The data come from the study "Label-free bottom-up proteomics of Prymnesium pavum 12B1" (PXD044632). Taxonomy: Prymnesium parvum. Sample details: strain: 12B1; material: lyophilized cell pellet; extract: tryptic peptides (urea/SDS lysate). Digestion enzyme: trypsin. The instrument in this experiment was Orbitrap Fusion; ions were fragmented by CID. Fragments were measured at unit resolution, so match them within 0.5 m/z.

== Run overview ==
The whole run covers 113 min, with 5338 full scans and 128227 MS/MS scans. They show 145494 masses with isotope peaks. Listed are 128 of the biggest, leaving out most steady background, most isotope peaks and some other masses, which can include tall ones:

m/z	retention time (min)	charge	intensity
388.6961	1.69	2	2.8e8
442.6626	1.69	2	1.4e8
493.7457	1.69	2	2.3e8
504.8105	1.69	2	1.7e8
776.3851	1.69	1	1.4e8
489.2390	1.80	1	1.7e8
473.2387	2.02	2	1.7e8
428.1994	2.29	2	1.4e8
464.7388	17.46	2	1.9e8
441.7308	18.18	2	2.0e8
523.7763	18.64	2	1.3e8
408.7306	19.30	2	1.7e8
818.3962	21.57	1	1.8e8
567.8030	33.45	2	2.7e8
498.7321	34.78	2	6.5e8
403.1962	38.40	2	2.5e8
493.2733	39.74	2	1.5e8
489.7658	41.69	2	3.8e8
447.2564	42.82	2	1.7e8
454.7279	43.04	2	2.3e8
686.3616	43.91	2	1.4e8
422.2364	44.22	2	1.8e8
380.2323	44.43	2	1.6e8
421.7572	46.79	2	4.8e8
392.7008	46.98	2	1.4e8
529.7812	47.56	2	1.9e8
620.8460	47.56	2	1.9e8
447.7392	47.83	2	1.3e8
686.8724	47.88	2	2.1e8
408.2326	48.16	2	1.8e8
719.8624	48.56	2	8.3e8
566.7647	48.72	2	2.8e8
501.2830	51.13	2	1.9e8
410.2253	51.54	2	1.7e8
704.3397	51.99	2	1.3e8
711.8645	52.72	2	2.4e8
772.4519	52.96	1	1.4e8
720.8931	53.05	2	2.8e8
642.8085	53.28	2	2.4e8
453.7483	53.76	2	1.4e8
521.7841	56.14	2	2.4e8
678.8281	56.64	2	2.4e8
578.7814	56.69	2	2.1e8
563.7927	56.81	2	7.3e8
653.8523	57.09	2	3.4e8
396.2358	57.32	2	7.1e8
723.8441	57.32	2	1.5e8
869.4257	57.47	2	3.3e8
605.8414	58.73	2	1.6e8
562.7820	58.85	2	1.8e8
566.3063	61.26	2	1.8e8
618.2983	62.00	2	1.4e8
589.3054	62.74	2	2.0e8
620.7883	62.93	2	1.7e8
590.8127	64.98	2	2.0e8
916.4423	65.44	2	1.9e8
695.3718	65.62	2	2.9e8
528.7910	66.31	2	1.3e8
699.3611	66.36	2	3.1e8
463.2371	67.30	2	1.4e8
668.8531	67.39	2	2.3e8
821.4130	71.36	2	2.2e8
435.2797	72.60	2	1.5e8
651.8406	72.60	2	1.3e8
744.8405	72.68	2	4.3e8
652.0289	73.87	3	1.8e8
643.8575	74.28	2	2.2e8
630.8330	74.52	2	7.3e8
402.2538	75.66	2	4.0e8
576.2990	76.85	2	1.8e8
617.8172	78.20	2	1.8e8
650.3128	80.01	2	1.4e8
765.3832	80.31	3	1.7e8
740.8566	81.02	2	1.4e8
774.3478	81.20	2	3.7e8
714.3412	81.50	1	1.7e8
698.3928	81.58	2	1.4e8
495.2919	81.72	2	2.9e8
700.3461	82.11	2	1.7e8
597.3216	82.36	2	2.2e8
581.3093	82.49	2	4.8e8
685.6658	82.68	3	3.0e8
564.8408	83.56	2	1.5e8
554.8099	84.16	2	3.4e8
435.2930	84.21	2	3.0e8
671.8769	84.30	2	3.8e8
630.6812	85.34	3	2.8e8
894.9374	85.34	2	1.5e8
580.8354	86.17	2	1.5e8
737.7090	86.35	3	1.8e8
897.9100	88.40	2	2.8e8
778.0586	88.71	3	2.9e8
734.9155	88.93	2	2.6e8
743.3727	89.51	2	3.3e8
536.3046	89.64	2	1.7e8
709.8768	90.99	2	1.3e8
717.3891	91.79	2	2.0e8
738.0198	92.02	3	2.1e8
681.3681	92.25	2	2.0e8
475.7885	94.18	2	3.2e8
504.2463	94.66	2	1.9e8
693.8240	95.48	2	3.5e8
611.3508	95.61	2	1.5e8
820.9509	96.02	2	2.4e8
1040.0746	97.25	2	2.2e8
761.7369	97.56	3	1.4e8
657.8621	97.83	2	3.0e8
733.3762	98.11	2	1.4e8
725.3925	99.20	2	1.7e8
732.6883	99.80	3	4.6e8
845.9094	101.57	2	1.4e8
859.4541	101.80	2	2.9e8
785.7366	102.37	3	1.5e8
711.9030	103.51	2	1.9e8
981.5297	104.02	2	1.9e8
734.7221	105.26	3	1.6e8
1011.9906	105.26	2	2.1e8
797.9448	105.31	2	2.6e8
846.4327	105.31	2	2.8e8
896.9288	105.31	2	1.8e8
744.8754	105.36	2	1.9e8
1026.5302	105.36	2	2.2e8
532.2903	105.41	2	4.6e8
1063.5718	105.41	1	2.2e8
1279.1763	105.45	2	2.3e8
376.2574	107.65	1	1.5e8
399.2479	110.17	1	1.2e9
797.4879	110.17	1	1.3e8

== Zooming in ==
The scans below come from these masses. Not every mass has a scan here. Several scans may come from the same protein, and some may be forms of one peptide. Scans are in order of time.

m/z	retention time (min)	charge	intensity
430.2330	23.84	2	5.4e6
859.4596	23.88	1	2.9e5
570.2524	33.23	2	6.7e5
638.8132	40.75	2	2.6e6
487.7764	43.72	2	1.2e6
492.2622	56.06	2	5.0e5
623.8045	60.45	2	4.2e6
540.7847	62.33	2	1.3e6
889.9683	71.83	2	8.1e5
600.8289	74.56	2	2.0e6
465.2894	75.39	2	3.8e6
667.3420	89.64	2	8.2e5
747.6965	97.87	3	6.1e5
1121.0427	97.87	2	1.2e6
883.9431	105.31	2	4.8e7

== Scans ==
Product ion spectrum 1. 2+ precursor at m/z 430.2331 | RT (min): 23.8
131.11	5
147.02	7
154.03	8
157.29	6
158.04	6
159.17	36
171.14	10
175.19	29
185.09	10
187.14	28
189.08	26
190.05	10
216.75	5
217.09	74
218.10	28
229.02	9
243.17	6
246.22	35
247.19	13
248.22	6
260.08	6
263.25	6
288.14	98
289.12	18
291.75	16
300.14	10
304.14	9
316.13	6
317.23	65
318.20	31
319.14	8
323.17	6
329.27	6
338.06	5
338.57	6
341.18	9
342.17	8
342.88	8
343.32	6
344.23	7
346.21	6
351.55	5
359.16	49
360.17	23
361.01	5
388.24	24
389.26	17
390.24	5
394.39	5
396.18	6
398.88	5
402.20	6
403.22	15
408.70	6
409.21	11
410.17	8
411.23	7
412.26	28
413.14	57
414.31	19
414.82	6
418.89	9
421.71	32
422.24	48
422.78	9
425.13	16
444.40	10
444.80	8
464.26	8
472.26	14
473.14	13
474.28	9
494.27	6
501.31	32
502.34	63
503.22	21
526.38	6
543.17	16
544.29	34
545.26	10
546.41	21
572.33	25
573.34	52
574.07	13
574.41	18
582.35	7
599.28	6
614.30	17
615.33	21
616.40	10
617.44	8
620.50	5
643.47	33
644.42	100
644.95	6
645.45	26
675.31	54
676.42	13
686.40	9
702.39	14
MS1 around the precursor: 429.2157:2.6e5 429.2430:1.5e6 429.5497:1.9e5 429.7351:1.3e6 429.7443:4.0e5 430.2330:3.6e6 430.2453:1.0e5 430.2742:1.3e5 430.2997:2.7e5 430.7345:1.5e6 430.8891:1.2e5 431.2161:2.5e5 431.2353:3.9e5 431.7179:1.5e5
Putative peptide: SAEALAAAR
Estimated probability: 99%
Runners-up: none
Fragment assignments:
288.14 b3
317.23 y3
359.16 b4
159.17 b2
246.22 y2
501.31 y5
175.19 y1
572.33 y6
388.24 y4
614.30 b7
472.26 b5
341.18 b4-H2O
260.08 a3
131.11 a2

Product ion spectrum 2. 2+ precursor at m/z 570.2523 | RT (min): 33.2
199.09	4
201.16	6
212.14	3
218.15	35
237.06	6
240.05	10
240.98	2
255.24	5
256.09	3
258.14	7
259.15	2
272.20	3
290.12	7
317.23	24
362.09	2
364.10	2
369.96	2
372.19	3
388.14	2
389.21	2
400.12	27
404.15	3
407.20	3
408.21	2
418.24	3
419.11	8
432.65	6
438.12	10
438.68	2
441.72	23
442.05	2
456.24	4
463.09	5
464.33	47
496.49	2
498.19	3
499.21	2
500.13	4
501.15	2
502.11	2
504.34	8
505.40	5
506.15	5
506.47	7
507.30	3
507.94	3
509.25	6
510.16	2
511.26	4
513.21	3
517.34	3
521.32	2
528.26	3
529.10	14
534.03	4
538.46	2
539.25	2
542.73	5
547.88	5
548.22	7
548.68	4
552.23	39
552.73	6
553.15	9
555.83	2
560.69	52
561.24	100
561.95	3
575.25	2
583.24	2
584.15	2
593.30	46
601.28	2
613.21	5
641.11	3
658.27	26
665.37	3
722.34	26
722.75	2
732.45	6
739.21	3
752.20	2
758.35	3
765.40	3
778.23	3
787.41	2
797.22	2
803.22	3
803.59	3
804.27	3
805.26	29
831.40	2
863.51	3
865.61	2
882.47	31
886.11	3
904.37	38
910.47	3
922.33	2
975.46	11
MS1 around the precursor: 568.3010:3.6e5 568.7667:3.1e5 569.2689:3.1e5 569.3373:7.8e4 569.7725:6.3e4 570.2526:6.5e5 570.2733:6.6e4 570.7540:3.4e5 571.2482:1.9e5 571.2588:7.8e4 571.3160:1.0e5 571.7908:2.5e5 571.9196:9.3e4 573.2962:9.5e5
Putative peptide: EQC[+57.0215]EEFVAK
Estimated probability: 99%
Runners-up: none
Fragment assignments:
561.24 prec-H2O++
464.33 y4
593.30 y5
904.37 b7-H2O
218.15 y2
882.47 y7
805.26 b6-H2O
400.12 b3-H2O
658.27 b5-H2O
722.34 y6
317.23 y3
441.72 y7++
529.10 b4-H2O
975.46 b8-H2O
240.05 b2-H2O
258.14 b2
201.16 y2-NH3
418.24 b3
922.33 b7

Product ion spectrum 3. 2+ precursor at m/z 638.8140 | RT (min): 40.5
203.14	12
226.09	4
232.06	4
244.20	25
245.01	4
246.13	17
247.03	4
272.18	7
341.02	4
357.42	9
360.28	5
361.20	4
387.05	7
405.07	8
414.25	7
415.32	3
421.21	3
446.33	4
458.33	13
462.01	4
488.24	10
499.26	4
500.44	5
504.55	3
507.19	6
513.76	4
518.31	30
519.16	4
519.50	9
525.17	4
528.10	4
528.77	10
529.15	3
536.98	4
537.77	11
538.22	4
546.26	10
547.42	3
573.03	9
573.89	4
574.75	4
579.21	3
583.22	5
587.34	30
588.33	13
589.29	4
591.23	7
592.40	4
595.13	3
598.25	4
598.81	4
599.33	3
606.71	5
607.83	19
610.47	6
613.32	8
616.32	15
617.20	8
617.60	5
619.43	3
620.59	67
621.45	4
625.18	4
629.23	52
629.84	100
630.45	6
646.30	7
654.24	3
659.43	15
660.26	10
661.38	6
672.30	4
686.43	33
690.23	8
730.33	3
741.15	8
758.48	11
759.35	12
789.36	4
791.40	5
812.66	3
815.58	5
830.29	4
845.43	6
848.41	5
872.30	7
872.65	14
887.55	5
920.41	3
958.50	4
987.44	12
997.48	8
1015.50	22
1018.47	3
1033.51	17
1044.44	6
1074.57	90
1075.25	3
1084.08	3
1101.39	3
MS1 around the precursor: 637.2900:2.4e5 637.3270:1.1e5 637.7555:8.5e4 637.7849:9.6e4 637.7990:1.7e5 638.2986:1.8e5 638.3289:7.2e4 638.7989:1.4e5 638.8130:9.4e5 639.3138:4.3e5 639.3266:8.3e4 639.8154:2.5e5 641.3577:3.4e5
Putative peptide: TTSDGEVETLPK
Estimated probability: 99%
Runners-up: none
Fragment assignments:
629.84 prec-H2O++
1074.57 y10
686.43 y6
587.34 y5
244.20 y2
1015.50 b10-H2O
1033.51 b10
872.65 y8
458.33 y4
203.14 b2
987.44 y9
537.77 y10++
528.77 y10-H2O++
357.42 y3
405.07 b4
690.23 b7
272.18 b3-H2O
591.23 b6
791.40 a8
672.30 b7-H2O
592.40 b6 isotope
920.41 b9

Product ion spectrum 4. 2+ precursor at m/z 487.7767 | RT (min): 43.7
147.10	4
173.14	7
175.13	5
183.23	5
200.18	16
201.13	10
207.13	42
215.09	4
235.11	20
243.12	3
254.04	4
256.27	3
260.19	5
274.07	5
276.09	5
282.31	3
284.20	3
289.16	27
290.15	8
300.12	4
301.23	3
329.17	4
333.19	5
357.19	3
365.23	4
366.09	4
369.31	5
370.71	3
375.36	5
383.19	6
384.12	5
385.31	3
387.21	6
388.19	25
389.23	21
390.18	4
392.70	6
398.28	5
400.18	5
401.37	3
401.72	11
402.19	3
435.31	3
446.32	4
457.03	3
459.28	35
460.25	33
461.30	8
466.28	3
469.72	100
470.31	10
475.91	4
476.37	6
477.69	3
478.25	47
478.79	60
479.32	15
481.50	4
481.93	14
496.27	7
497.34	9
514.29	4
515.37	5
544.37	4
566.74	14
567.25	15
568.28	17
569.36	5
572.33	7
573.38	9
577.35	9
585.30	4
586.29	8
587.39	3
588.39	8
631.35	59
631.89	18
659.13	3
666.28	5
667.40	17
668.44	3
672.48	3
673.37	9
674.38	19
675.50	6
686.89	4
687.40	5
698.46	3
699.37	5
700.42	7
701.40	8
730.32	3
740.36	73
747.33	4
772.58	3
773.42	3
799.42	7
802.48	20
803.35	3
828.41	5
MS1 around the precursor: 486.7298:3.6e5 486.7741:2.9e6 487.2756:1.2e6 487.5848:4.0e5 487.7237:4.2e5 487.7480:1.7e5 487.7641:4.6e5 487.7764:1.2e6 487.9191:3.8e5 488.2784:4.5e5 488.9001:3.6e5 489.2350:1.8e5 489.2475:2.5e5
Putative peptide: ATTLQAELK
Estimated probability: 99%
Runners-up: none
Fragment assignments:
478.79 prec-H2O++
460.25 y4
802.48 y7
568.28 b6-H2O
401.72 y7++
497.34 b5-H2O
701.40 y6
588.39 y5
461.30 y4 isotope
586.29 b6
173.14 b2
387.21 b4
260.19 y2
274.07 b3
828.41 b8
515.37 b5
147.10 y1
803.35 y7 isotope
587.39 b6 isotope

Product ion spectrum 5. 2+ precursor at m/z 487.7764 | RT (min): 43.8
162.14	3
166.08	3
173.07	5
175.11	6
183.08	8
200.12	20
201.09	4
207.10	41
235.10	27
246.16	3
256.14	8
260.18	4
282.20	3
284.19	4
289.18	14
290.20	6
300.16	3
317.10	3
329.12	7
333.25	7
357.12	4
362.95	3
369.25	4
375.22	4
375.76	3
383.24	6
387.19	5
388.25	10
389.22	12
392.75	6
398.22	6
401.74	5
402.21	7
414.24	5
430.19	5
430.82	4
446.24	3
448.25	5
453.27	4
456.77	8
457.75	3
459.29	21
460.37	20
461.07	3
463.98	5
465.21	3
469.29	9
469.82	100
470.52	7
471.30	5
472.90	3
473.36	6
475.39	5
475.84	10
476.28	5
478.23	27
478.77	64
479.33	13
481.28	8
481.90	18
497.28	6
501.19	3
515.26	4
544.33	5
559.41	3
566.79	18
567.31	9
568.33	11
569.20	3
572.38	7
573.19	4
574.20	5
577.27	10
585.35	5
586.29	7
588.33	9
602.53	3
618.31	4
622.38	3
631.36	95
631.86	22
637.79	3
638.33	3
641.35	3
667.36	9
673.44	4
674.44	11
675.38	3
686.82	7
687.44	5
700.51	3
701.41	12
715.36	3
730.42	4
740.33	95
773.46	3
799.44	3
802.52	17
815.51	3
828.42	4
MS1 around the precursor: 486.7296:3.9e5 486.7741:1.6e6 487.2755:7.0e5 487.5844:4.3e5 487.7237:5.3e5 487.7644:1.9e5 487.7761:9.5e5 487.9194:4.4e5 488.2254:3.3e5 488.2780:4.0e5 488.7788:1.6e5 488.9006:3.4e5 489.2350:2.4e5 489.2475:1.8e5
The same precursor as scan 4 and at about the same time. Shared peaks include that scan's b4, b5, b6, b8, y2, y5, y6 and y7.
Putative peptide: ATTLQAELK
Estimated probability: 99%
Runners-up: none
Fragment assignments:
478.77 prec-H2O++
802.52 y7
389.22 y3
701.41 y6
568.33 b6-H2O
588.33 y5
256.14 b3-H2O
586.29 b6
497.28 b5-H2O
387.19 b4
173.07 b2
828.42 b8
515.26 b5
260.18 y2
369.25 b4-H2O
715.36 b7
246.16 a3

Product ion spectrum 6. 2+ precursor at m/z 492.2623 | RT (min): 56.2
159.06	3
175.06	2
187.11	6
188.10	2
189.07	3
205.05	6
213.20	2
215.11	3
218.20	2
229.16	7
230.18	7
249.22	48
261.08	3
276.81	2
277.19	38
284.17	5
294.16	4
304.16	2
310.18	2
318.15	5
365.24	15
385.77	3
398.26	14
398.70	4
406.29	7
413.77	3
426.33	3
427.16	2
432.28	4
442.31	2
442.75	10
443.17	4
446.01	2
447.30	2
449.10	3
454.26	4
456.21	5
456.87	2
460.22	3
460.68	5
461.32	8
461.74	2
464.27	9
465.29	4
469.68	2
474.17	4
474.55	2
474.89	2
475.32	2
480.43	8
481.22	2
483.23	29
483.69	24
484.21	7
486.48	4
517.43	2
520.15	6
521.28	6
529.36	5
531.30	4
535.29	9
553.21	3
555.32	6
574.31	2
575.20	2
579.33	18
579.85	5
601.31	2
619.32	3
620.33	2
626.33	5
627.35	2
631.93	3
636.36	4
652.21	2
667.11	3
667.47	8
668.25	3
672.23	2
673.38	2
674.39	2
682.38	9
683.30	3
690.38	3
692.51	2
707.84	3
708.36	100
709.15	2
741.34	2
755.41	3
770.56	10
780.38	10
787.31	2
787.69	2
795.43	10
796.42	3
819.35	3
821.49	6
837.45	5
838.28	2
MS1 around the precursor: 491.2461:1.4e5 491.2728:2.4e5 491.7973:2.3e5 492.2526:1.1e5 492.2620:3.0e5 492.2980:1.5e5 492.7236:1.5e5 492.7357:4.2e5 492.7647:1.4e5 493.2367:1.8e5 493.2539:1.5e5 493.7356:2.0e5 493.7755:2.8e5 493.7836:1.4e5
Putative peptide: TSIM[+15.9949]AVAFK
Estimated probability: 99%
Runners-up: none
Fragment assignments:
277.19 y2-NH3
483.23 prec-H2O++
365.24 y3
398.26 y7++
795.43 y7
682.38 y6
464.27 y4
535.29 y5
520.15 b5
284.17 b3-H2O
837.45 b8
294.16 y2
619.32 b6
449.10 b4
189.07 b2
819.35 b8-H2O
690.38 b7
683.30 y6 isotope
796.42 y7 isotope
601.31 b6-H2O
838.28 b8 isotope

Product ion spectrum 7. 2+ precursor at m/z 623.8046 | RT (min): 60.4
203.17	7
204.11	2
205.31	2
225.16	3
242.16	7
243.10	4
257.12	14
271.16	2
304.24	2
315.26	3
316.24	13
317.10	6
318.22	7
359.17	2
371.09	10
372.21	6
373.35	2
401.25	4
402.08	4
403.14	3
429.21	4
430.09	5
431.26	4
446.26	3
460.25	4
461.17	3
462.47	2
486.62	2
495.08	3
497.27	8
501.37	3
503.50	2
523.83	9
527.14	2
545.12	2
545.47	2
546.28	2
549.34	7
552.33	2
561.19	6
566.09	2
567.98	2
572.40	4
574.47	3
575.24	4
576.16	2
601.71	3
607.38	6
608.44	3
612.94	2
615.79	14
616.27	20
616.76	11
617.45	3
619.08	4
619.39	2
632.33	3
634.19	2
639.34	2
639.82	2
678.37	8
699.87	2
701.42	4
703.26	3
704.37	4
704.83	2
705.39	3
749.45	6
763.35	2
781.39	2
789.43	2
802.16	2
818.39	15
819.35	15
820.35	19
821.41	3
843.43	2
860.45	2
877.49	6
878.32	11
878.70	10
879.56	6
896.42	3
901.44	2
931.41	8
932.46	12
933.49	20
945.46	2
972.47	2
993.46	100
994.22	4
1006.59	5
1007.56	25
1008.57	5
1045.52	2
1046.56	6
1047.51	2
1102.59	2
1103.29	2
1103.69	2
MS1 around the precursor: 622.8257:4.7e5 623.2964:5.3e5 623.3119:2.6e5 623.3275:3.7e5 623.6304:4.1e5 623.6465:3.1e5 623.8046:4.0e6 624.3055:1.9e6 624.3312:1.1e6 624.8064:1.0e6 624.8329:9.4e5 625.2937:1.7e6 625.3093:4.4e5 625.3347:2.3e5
Putative peptide: MAIIDENGVER
Estimated probability: 90%
Runners-up: none
Fragment assignments:
818.39 y7
615.79 prec-NH3++
316.24 b3
931.41 y8
203.17 b2
429.21 b4
460.25 y4
703.26 y6
574.47 y5
304.24 y2

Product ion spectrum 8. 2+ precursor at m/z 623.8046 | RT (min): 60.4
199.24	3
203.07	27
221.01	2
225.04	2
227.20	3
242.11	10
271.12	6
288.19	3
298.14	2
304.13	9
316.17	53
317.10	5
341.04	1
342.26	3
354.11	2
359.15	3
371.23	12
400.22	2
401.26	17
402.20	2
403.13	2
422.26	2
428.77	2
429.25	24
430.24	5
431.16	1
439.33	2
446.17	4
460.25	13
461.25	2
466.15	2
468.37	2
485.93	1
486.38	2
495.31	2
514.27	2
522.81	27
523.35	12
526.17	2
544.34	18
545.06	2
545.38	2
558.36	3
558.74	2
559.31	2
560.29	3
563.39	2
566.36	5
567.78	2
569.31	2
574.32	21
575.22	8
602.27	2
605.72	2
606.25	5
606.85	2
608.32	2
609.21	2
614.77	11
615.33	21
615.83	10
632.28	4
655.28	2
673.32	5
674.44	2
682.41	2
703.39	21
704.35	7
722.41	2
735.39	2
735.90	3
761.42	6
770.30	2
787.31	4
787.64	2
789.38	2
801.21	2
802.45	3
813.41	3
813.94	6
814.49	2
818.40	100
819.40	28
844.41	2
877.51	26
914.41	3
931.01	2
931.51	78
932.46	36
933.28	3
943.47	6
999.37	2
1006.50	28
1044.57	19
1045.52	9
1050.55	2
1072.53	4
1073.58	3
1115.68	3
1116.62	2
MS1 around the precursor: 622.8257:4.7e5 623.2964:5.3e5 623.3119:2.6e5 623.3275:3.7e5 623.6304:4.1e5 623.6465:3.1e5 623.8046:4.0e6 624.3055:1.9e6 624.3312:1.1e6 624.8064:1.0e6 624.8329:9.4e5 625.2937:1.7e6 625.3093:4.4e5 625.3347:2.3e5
The same precursor as scan 7 and at about the same time. Recurring here: that scan's b3, b4, y2, y4, y5, y6, y7 and y8.
Putative peptide: MAIIDENGVER
Estimated probability: 99%
Runners-up: none
Fragment assignments:
818.40 y7
931.51 y8
316.17 b3
932.46 y8 isotope
819.40 y7 isotope
522.81 y9++
203.07 b2
429.25 b4
703.39 y6
574.32 y5
1044.57 y9
544.34 b5
401.26 a4
460.25 y4
614.77 prec-H2O++
1045.52 y9 isotope
304.13 y2
575.22 y5 isotope
704.35 y6 isotope
943.47 b9
430.24 b4 isotope
673.32 b6
1072.53 b10
787.31 b7
1115.68 y10
558.36 y10++
288.19 a3
1073.58 b10 isotope
914.41 y8-NH3
770.30 b7-NH3
461.25 y4 isotope
674.44 b6 isotope
1116.62 y10 isotope

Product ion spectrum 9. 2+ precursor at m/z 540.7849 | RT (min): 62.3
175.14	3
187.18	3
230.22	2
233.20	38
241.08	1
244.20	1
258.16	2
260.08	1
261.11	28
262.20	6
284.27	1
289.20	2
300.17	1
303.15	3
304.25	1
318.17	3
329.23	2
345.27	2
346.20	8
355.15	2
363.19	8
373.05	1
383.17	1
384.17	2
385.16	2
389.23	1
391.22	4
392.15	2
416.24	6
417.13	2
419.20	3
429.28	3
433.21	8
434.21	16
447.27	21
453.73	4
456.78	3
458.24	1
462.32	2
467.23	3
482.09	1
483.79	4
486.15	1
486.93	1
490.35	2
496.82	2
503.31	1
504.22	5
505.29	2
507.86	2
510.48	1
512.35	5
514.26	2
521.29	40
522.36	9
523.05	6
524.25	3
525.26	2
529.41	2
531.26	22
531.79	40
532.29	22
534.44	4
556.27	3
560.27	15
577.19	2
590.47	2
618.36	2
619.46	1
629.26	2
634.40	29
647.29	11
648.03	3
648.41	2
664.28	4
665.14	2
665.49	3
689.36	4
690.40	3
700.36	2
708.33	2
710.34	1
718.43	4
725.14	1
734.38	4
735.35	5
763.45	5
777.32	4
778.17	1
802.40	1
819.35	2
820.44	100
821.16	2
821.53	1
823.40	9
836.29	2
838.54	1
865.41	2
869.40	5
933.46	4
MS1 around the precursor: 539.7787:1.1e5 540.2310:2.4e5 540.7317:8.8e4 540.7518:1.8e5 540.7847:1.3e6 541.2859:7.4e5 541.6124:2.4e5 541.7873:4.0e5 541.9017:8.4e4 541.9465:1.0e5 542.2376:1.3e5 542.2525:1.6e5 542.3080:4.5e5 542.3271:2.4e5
Putative peptide: FLGELSATSR
Estimated probability: 99%
Runners-up: none
Fragment assignments:
820.44 y8
521.29 y5
531.79 prec-H2O++
233.20 a2
634.40 y6
261.11 b2 or y5++
447.27 b4
434.21 y4
560.27 b5
647.29 b6
522.36 y5 isotope
346.20 y3-NH3
363.19 y3
416.24 y4-H2O
262.20 y2
504.22 y5-NH3
763.45 y7
933.46 y9
718.43 b7
419.20 a4
467.23 y9++
429.28 b4-H2O
318.17 b3
175.14 y1
629.26 b6-H2O
505.29 y5-NH3 isotope
417.13 y4-H2O isotope

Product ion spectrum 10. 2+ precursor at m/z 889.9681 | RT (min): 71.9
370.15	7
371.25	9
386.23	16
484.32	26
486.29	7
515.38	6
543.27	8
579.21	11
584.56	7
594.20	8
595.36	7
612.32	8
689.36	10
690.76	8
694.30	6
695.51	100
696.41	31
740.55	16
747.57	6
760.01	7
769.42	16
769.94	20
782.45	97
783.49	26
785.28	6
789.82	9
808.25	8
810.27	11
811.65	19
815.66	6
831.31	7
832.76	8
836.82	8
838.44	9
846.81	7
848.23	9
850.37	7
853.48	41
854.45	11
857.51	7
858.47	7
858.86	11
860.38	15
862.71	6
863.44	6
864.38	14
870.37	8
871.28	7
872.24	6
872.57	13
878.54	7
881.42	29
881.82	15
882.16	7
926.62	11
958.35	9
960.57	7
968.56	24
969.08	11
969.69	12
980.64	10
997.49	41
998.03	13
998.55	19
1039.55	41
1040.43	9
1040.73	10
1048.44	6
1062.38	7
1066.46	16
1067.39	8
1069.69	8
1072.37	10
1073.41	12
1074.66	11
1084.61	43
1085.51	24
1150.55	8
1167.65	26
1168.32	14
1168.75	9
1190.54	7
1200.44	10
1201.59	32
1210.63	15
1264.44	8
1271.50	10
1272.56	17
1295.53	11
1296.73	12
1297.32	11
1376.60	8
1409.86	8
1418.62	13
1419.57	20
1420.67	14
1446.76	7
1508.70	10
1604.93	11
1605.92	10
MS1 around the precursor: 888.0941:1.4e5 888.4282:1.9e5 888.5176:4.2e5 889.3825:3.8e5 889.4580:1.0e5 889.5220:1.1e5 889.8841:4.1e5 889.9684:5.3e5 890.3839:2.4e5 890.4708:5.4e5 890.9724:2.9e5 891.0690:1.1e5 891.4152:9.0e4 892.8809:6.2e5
Putative peptide: LQQLEQADASPNPLVR
Estimated probability: 99%
Runners-up: none
Fragment assignments:
695.51 y6
782.45 y7
1084.61 b10
1039.55 y10
853.48 y8
997.49 b9
696.41 y6 isotope
1167.65 y11
484.32 y4
968.56 y9
1085.51 b10 isotope
769.42 y14++
1066.46 b10-H2O
740.55 b6
1296.73 y12
1604.93 b15
926.62 b8
854.45 y8 isotope
1295.53 b12
1605.92 b15 isotope
1040.43 y10 isotope
612.32 b5
1409.86 y13
1067.39 b10-H2O isotope
1150.55 y11-NH3
370.15 b3

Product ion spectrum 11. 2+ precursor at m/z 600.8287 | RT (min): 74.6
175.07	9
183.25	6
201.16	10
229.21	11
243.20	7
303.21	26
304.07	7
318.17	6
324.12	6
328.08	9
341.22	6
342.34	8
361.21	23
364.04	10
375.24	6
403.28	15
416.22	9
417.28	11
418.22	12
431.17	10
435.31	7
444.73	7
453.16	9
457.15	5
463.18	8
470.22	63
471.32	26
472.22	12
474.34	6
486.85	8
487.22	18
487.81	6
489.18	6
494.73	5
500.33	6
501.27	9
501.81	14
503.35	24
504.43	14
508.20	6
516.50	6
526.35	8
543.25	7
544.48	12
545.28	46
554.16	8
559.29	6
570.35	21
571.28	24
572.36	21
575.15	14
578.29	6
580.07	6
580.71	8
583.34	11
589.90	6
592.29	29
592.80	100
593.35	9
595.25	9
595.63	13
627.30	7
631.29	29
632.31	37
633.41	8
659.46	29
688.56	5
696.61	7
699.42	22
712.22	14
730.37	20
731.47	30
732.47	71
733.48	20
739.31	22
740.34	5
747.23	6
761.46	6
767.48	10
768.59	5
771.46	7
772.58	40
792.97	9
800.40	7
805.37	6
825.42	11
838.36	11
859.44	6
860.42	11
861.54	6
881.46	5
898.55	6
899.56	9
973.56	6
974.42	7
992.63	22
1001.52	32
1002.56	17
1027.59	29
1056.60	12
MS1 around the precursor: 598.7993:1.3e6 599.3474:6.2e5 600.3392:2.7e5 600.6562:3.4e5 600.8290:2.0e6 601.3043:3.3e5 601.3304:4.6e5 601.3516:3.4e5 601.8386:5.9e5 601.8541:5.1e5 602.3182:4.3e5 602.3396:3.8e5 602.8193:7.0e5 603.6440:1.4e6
Putative peptide: LDLEVQSLQR
Estimated probability: 99%
Runners-up: none
Fragment assignments:
592.80 prec-NH3++
631.29 y5
303.21 y2
471.32 b4
503.35 y4
570.35 b5
730.37 y6
544.48 y9++
229.21 b2
201.16 a2
767.48 b7-H2O
416.22 y3
175.07 y1
342.34 b3
486.85 y8++
898.55 b8
859.44 y7
881.46 b8-NH3
768.59 b7-H2O isotope

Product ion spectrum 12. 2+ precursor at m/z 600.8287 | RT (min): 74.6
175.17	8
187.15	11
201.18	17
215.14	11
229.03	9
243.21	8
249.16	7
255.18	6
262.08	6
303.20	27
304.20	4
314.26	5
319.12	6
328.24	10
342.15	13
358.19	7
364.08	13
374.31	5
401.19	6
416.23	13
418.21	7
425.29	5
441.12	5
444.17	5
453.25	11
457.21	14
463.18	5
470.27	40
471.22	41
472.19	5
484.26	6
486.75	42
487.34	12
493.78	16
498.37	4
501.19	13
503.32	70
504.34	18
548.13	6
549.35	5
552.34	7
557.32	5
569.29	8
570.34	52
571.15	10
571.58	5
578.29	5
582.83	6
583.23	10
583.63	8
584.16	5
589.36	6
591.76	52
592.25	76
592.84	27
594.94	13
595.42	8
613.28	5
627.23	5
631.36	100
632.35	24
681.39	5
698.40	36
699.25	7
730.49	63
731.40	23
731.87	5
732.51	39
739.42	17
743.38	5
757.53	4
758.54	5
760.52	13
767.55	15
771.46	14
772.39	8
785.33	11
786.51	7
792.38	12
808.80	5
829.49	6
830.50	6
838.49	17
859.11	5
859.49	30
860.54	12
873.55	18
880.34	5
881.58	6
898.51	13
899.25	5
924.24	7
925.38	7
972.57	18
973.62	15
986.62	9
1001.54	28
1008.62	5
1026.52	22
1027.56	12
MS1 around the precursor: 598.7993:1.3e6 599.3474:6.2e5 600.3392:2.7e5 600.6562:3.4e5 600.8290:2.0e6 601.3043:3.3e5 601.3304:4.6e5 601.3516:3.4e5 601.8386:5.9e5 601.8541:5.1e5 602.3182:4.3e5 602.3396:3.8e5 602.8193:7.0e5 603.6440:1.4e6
Same precursor as scan 11 and at about the same time. The peaks in common include that scan's y1, y2, y3, y4, y5, y6, y7 and y8++.
Putative peptide: LDLEVQSLQR
Estimated probability: 99%
Runners-up: none
Fragment assignments:
631.36 y5
592.25 prec-H2O++
503.32 y4
730.49 y6
570.34 b5
486.75 y8++
471.22 b4
698.40 b6
859.49 y7
303.20 y2
632.35 y5 isotope
731.40 y6 isotope
1026.52 b9
504.34 y4 isotope
972.57 y8
201.18 a2
342.15 b3
416.23 y3
898.51 b8
860.54 y7 isotope
1027.56 b9 isotope
453.25 b4-H2O
785.33 b7
571.15 b5 isotope
229.03 b2
175.17 y1
786.51 b7 isotope
552.34 b5-H2O
699.25 b6 isotope
1008.62 b9-H2O
681.39 b6-NH3
314.26 a3
472.19 b4 isotope
613.28 y5-H2O

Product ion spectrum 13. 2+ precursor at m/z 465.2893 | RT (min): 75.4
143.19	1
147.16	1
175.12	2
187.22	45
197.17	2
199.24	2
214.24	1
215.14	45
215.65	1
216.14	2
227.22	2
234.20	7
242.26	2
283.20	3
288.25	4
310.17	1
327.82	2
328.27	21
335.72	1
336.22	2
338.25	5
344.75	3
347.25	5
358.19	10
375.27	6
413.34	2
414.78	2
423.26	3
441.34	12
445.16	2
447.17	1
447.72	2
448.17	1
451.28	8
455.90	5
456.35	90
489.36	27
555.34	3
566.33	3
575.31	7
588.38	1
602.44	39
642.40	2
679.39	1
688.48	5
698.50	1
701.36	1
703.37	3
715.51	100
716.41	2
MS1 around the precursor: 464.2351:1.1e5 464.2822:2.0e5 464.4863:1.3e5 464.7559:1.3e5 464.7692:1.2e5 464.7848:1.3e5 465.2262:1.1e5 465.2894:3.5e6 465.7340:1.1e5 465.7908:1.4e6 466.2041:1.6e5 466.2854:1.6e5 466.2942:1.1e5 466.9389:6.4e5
Putative peptide: TLLLNSLR
Estimated probability: 99%
Runners-up: none
Fragment assignments:
715.51 y6
456.35 prec-H2O++
187.22 a2
215.14 b2
602.44 y5
489.36 y4
328.27 b3
441.34 b4
358.19 y6++ or y3-NH3
375.27 y3
288.25 y2
423.26 b4-H2O
555.34 b5
175.12 y1
413.34 a4
716.41 y6 isotope

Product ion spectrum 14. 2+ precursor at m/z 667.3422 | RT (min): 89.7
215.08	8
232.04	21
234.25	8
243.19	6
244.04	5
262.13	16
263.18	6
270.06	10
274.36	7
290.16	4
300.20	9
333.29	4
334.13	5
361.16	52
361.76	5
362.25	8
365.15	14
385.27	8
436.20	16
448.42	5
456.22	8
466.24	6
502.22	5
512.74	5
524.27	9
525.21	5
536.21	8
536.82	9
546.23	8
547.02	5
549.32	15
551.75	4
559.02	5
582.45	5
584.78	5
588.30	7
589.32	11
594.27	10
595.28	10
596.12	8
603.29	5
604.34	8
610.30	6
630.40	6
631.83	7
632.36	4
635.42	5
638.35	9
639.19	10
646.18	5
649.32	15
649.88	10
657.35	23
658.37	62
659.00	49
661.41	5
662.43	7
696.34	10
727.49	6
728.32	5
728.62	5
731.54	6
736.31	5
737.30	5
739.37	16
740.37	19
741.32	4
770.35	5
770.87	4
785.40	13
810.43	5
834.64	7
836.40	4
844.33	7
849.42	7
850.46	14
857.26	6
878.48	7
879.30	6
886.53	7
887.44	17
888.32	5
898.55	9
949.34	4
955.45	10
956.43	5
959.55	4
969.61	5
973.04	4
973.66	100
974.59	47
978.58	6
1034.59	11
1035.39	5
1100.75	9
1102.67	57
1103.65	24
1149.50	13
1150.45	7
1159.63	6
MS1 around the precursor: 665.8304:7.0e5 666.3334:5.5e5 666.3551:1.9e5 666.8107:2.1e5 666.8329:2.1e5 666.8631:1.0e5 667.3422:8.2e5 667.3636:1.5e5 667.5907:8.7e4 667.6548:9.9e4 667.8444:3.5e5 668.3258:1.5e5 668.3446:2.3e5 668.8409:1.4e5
Putative peptide: AC[+57.0215]EPTLLLAMSK
Estimated probability: 99%
Runners-up: none
Fragment assignments:
973.66 y9
658.37 prec-H2O++
1102.67 y10
361.16 b3
974.59 y9 isotope
1103.65 y10 isotope
232.04 b2
436.20 y4
549.32 y5
365.15 y3
785.40 b7
898.55 b8
215.08 b2-NH3
234.25 y2
662.43 y6
1159.63 a11
969.61 b9

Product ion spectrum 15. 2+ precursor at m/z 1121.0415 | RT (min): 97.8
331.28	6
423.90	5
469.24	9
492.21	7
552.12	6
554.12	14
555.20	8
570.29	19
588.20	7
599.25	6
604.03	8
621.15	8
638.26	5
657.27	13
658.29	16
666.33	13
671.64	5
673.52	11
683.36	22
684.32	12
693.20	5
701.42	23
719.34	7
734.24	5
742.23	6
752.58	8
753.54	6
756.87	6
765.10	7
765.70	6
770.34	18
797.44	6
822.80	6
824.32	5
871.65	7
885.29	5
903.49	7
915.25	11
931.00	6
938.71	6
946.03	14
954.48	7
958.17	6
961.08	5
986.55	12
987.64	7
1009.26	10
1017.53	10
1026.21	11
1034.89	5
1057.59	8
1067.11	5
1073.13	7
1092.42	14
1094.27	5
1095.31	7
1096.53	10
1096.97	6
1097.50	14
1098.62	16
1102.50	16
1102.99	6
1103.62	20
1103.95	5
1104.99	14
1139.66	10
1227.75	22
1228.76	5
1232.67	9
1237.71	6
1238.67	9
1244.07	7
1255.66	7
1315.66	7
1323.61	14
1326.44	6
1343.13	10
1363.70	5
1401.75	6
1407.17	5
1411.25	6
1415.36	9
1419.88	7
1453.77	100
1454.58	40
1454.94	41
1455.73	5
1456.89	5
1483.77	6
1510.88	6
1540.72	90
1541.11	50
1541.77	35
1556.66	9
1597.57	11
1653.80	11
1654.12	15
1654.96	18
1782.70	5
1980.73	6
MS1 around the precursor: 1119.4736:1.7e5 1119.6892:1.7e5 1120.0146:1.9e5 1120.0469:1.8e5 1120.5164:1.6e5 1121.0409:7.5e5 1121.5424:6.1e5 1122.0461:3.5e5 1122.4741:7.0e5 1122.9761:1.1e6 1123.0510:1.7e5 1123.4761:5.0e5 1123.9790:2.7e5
Putative peptide: ESNQEISPELQDLNELASPK
Estimated probability: 99%
Runners-up: none
Fragment assignments:
1453.77 y13
1540.72 y14
1454.58 y13 isotope
701.42 b6
1227.75 y11
683.36 b6-H2O
570.29 b5-H2O
1654.96 y15 isotope
770.34 b7-H2O
1654.12 y15
1097.50 y10-NH3
986.55 y9 or a9
673.52 a6
1096.53 y10-H2O
1238.67 b11-NH3
1255.66 b11
588.20 b5
871.65 y8
1483.77 b13
1237.71 b11-H2O
1228.76 y11 isotope
885.29 b8

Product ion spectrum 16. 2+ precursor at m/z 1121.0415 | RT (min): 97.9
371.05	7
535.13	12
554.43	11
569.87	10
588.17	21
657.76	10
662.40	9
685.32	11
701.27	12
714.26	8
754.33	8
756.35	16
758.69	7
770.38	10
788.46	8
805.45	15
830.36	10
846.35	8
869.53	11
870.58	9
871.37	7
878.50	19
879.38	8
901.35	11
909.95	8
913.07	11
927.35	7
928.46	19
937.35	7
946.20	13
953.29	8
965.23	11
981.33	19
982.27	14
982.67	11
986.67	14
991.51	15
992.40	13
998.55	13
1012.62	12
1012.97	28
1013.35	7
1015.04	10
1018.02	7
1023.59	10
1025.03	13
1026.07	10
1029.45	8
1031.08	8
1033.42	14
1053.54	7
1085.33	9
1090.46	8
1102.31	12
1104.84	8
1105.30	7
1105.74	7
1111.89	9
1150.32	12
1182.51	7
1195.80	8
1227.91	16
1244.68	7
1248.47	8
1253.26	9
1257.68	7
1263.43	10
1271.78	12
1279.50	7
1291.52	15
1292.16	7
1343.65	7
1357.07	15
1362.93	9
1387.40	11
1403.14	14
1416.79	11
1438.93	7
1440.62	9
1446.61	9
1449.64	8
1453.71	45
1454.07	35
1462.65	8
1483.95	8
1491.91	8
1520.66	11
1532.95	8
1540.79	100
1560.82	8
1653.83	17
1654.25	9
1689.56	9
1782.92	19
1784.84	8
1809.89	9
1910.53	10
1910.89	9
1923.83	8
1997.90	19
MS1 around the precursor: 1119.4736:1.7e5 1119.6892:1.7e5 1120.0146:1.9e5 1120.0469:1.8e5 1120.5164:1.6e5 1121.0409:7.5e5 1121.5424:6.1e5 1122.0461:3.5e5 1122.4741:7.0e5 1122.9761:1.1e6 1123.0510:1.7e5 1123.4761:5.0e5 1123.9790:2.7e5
Same precursor as scan 15 and at about the same time. Recurring here: scan 15's b5, b6, y13, y14 and y15.
Putative peptide: ESNQEISPELQDLNELASPK
Estimated probability: 99%
Runners-up: none
Fragment assignments:
1540.79 y14
1453.71 y13
1012.97 y18++
588.17 b5
1997.90 b18
1782.92 y16
1653.83 y15
986.67 y9
701.27 b6
770.38 b7-H2O
1910.89 y17 or b17
1111.89 prec-H2O++
788.46 b7

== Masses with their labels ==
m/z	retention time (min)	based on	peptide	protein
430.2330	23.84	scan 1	SAEALAAAR	Uncharacterized protein (A0AB34IF13)
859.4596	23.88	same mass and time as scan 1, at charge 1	SAEALAAAR	Uncharacterized protein (A0AB34IF13)
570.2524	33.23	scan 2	EQC[+57.0215]EEFVAK	Proteasome subunit beta (A0AB34JTU4)
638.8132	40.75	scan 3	TTSDGEVETLPK	RNA helicase (A0AB34JP82)
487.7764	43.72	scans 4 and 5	ATTLQAELK	Uncharacterized protein (A0AB34IF13)
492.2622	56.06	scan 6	TSIM[+15.9949]AVAFK	Proteasome subunit beta (A0AB34JTU4)
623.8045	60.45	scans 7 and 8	MAIIDENGVER	Proteasome subunit beta (A0AB34JTU4)
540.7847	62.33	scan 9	FLGELSATSR	Cyclic nucleotide-binding domain-containing protein (A0AB34IA12)
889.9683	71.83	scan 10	LQQLEQADASPNPLVR	Uncharacterized protein (A0AB34IF13)
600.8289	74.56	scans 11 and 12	LDLEVQSLQR	Uncharacterized protein (A0AB34IF13)
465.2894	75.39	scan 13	TLLLNSLR	RNA helicase (A0AB34JP82)
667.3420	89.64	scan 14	AC[+57.0215]EPTLLLAMSK	Cyclic nucleotide-binding domain-containing protein (A0AB34IA12)
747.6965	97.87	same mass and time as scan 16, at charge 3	ESNQEISPELQDLNELASPK	RNA helicase (A0AB34JP82)
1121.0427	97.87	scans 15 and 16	ESNQEISPELQDLNELASPK	RNA helicase (A0AB34JP82)
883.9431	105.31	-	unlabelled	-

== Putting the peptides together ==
- Scans 1, 4, 5, 10, 11 and 12: 4 peptides of Uncharacterized protein (AB1Y20_016371, A0AB34IF13). These scans cover residues 47-56, 82-90, 177-185 and 310-325 of its 429 residues.
- Scans 2, 6, 7 and 8: 3 peptides of Proteasome subunit beta (AB1Y20_019034, A0AB34JTU4). These scans cover residues 55-63, 204-212 and 230-240 of its 253 residues.
- Scans 3, 13, 15 and 16: 3 peptides of RNA helicase (AB1Y20_017704, A0AB34JP82). These scans cover residues 94-105, 242-249 and 480-499 of its 618 residues.
- Scans 9 and 14: 2 peptides of Cyclic nucleotide-binding domain-containing protein (AB1Y20_016521, A0AB34IA12). These scans cover residues 127-136 and 273-284 of its 611 residues.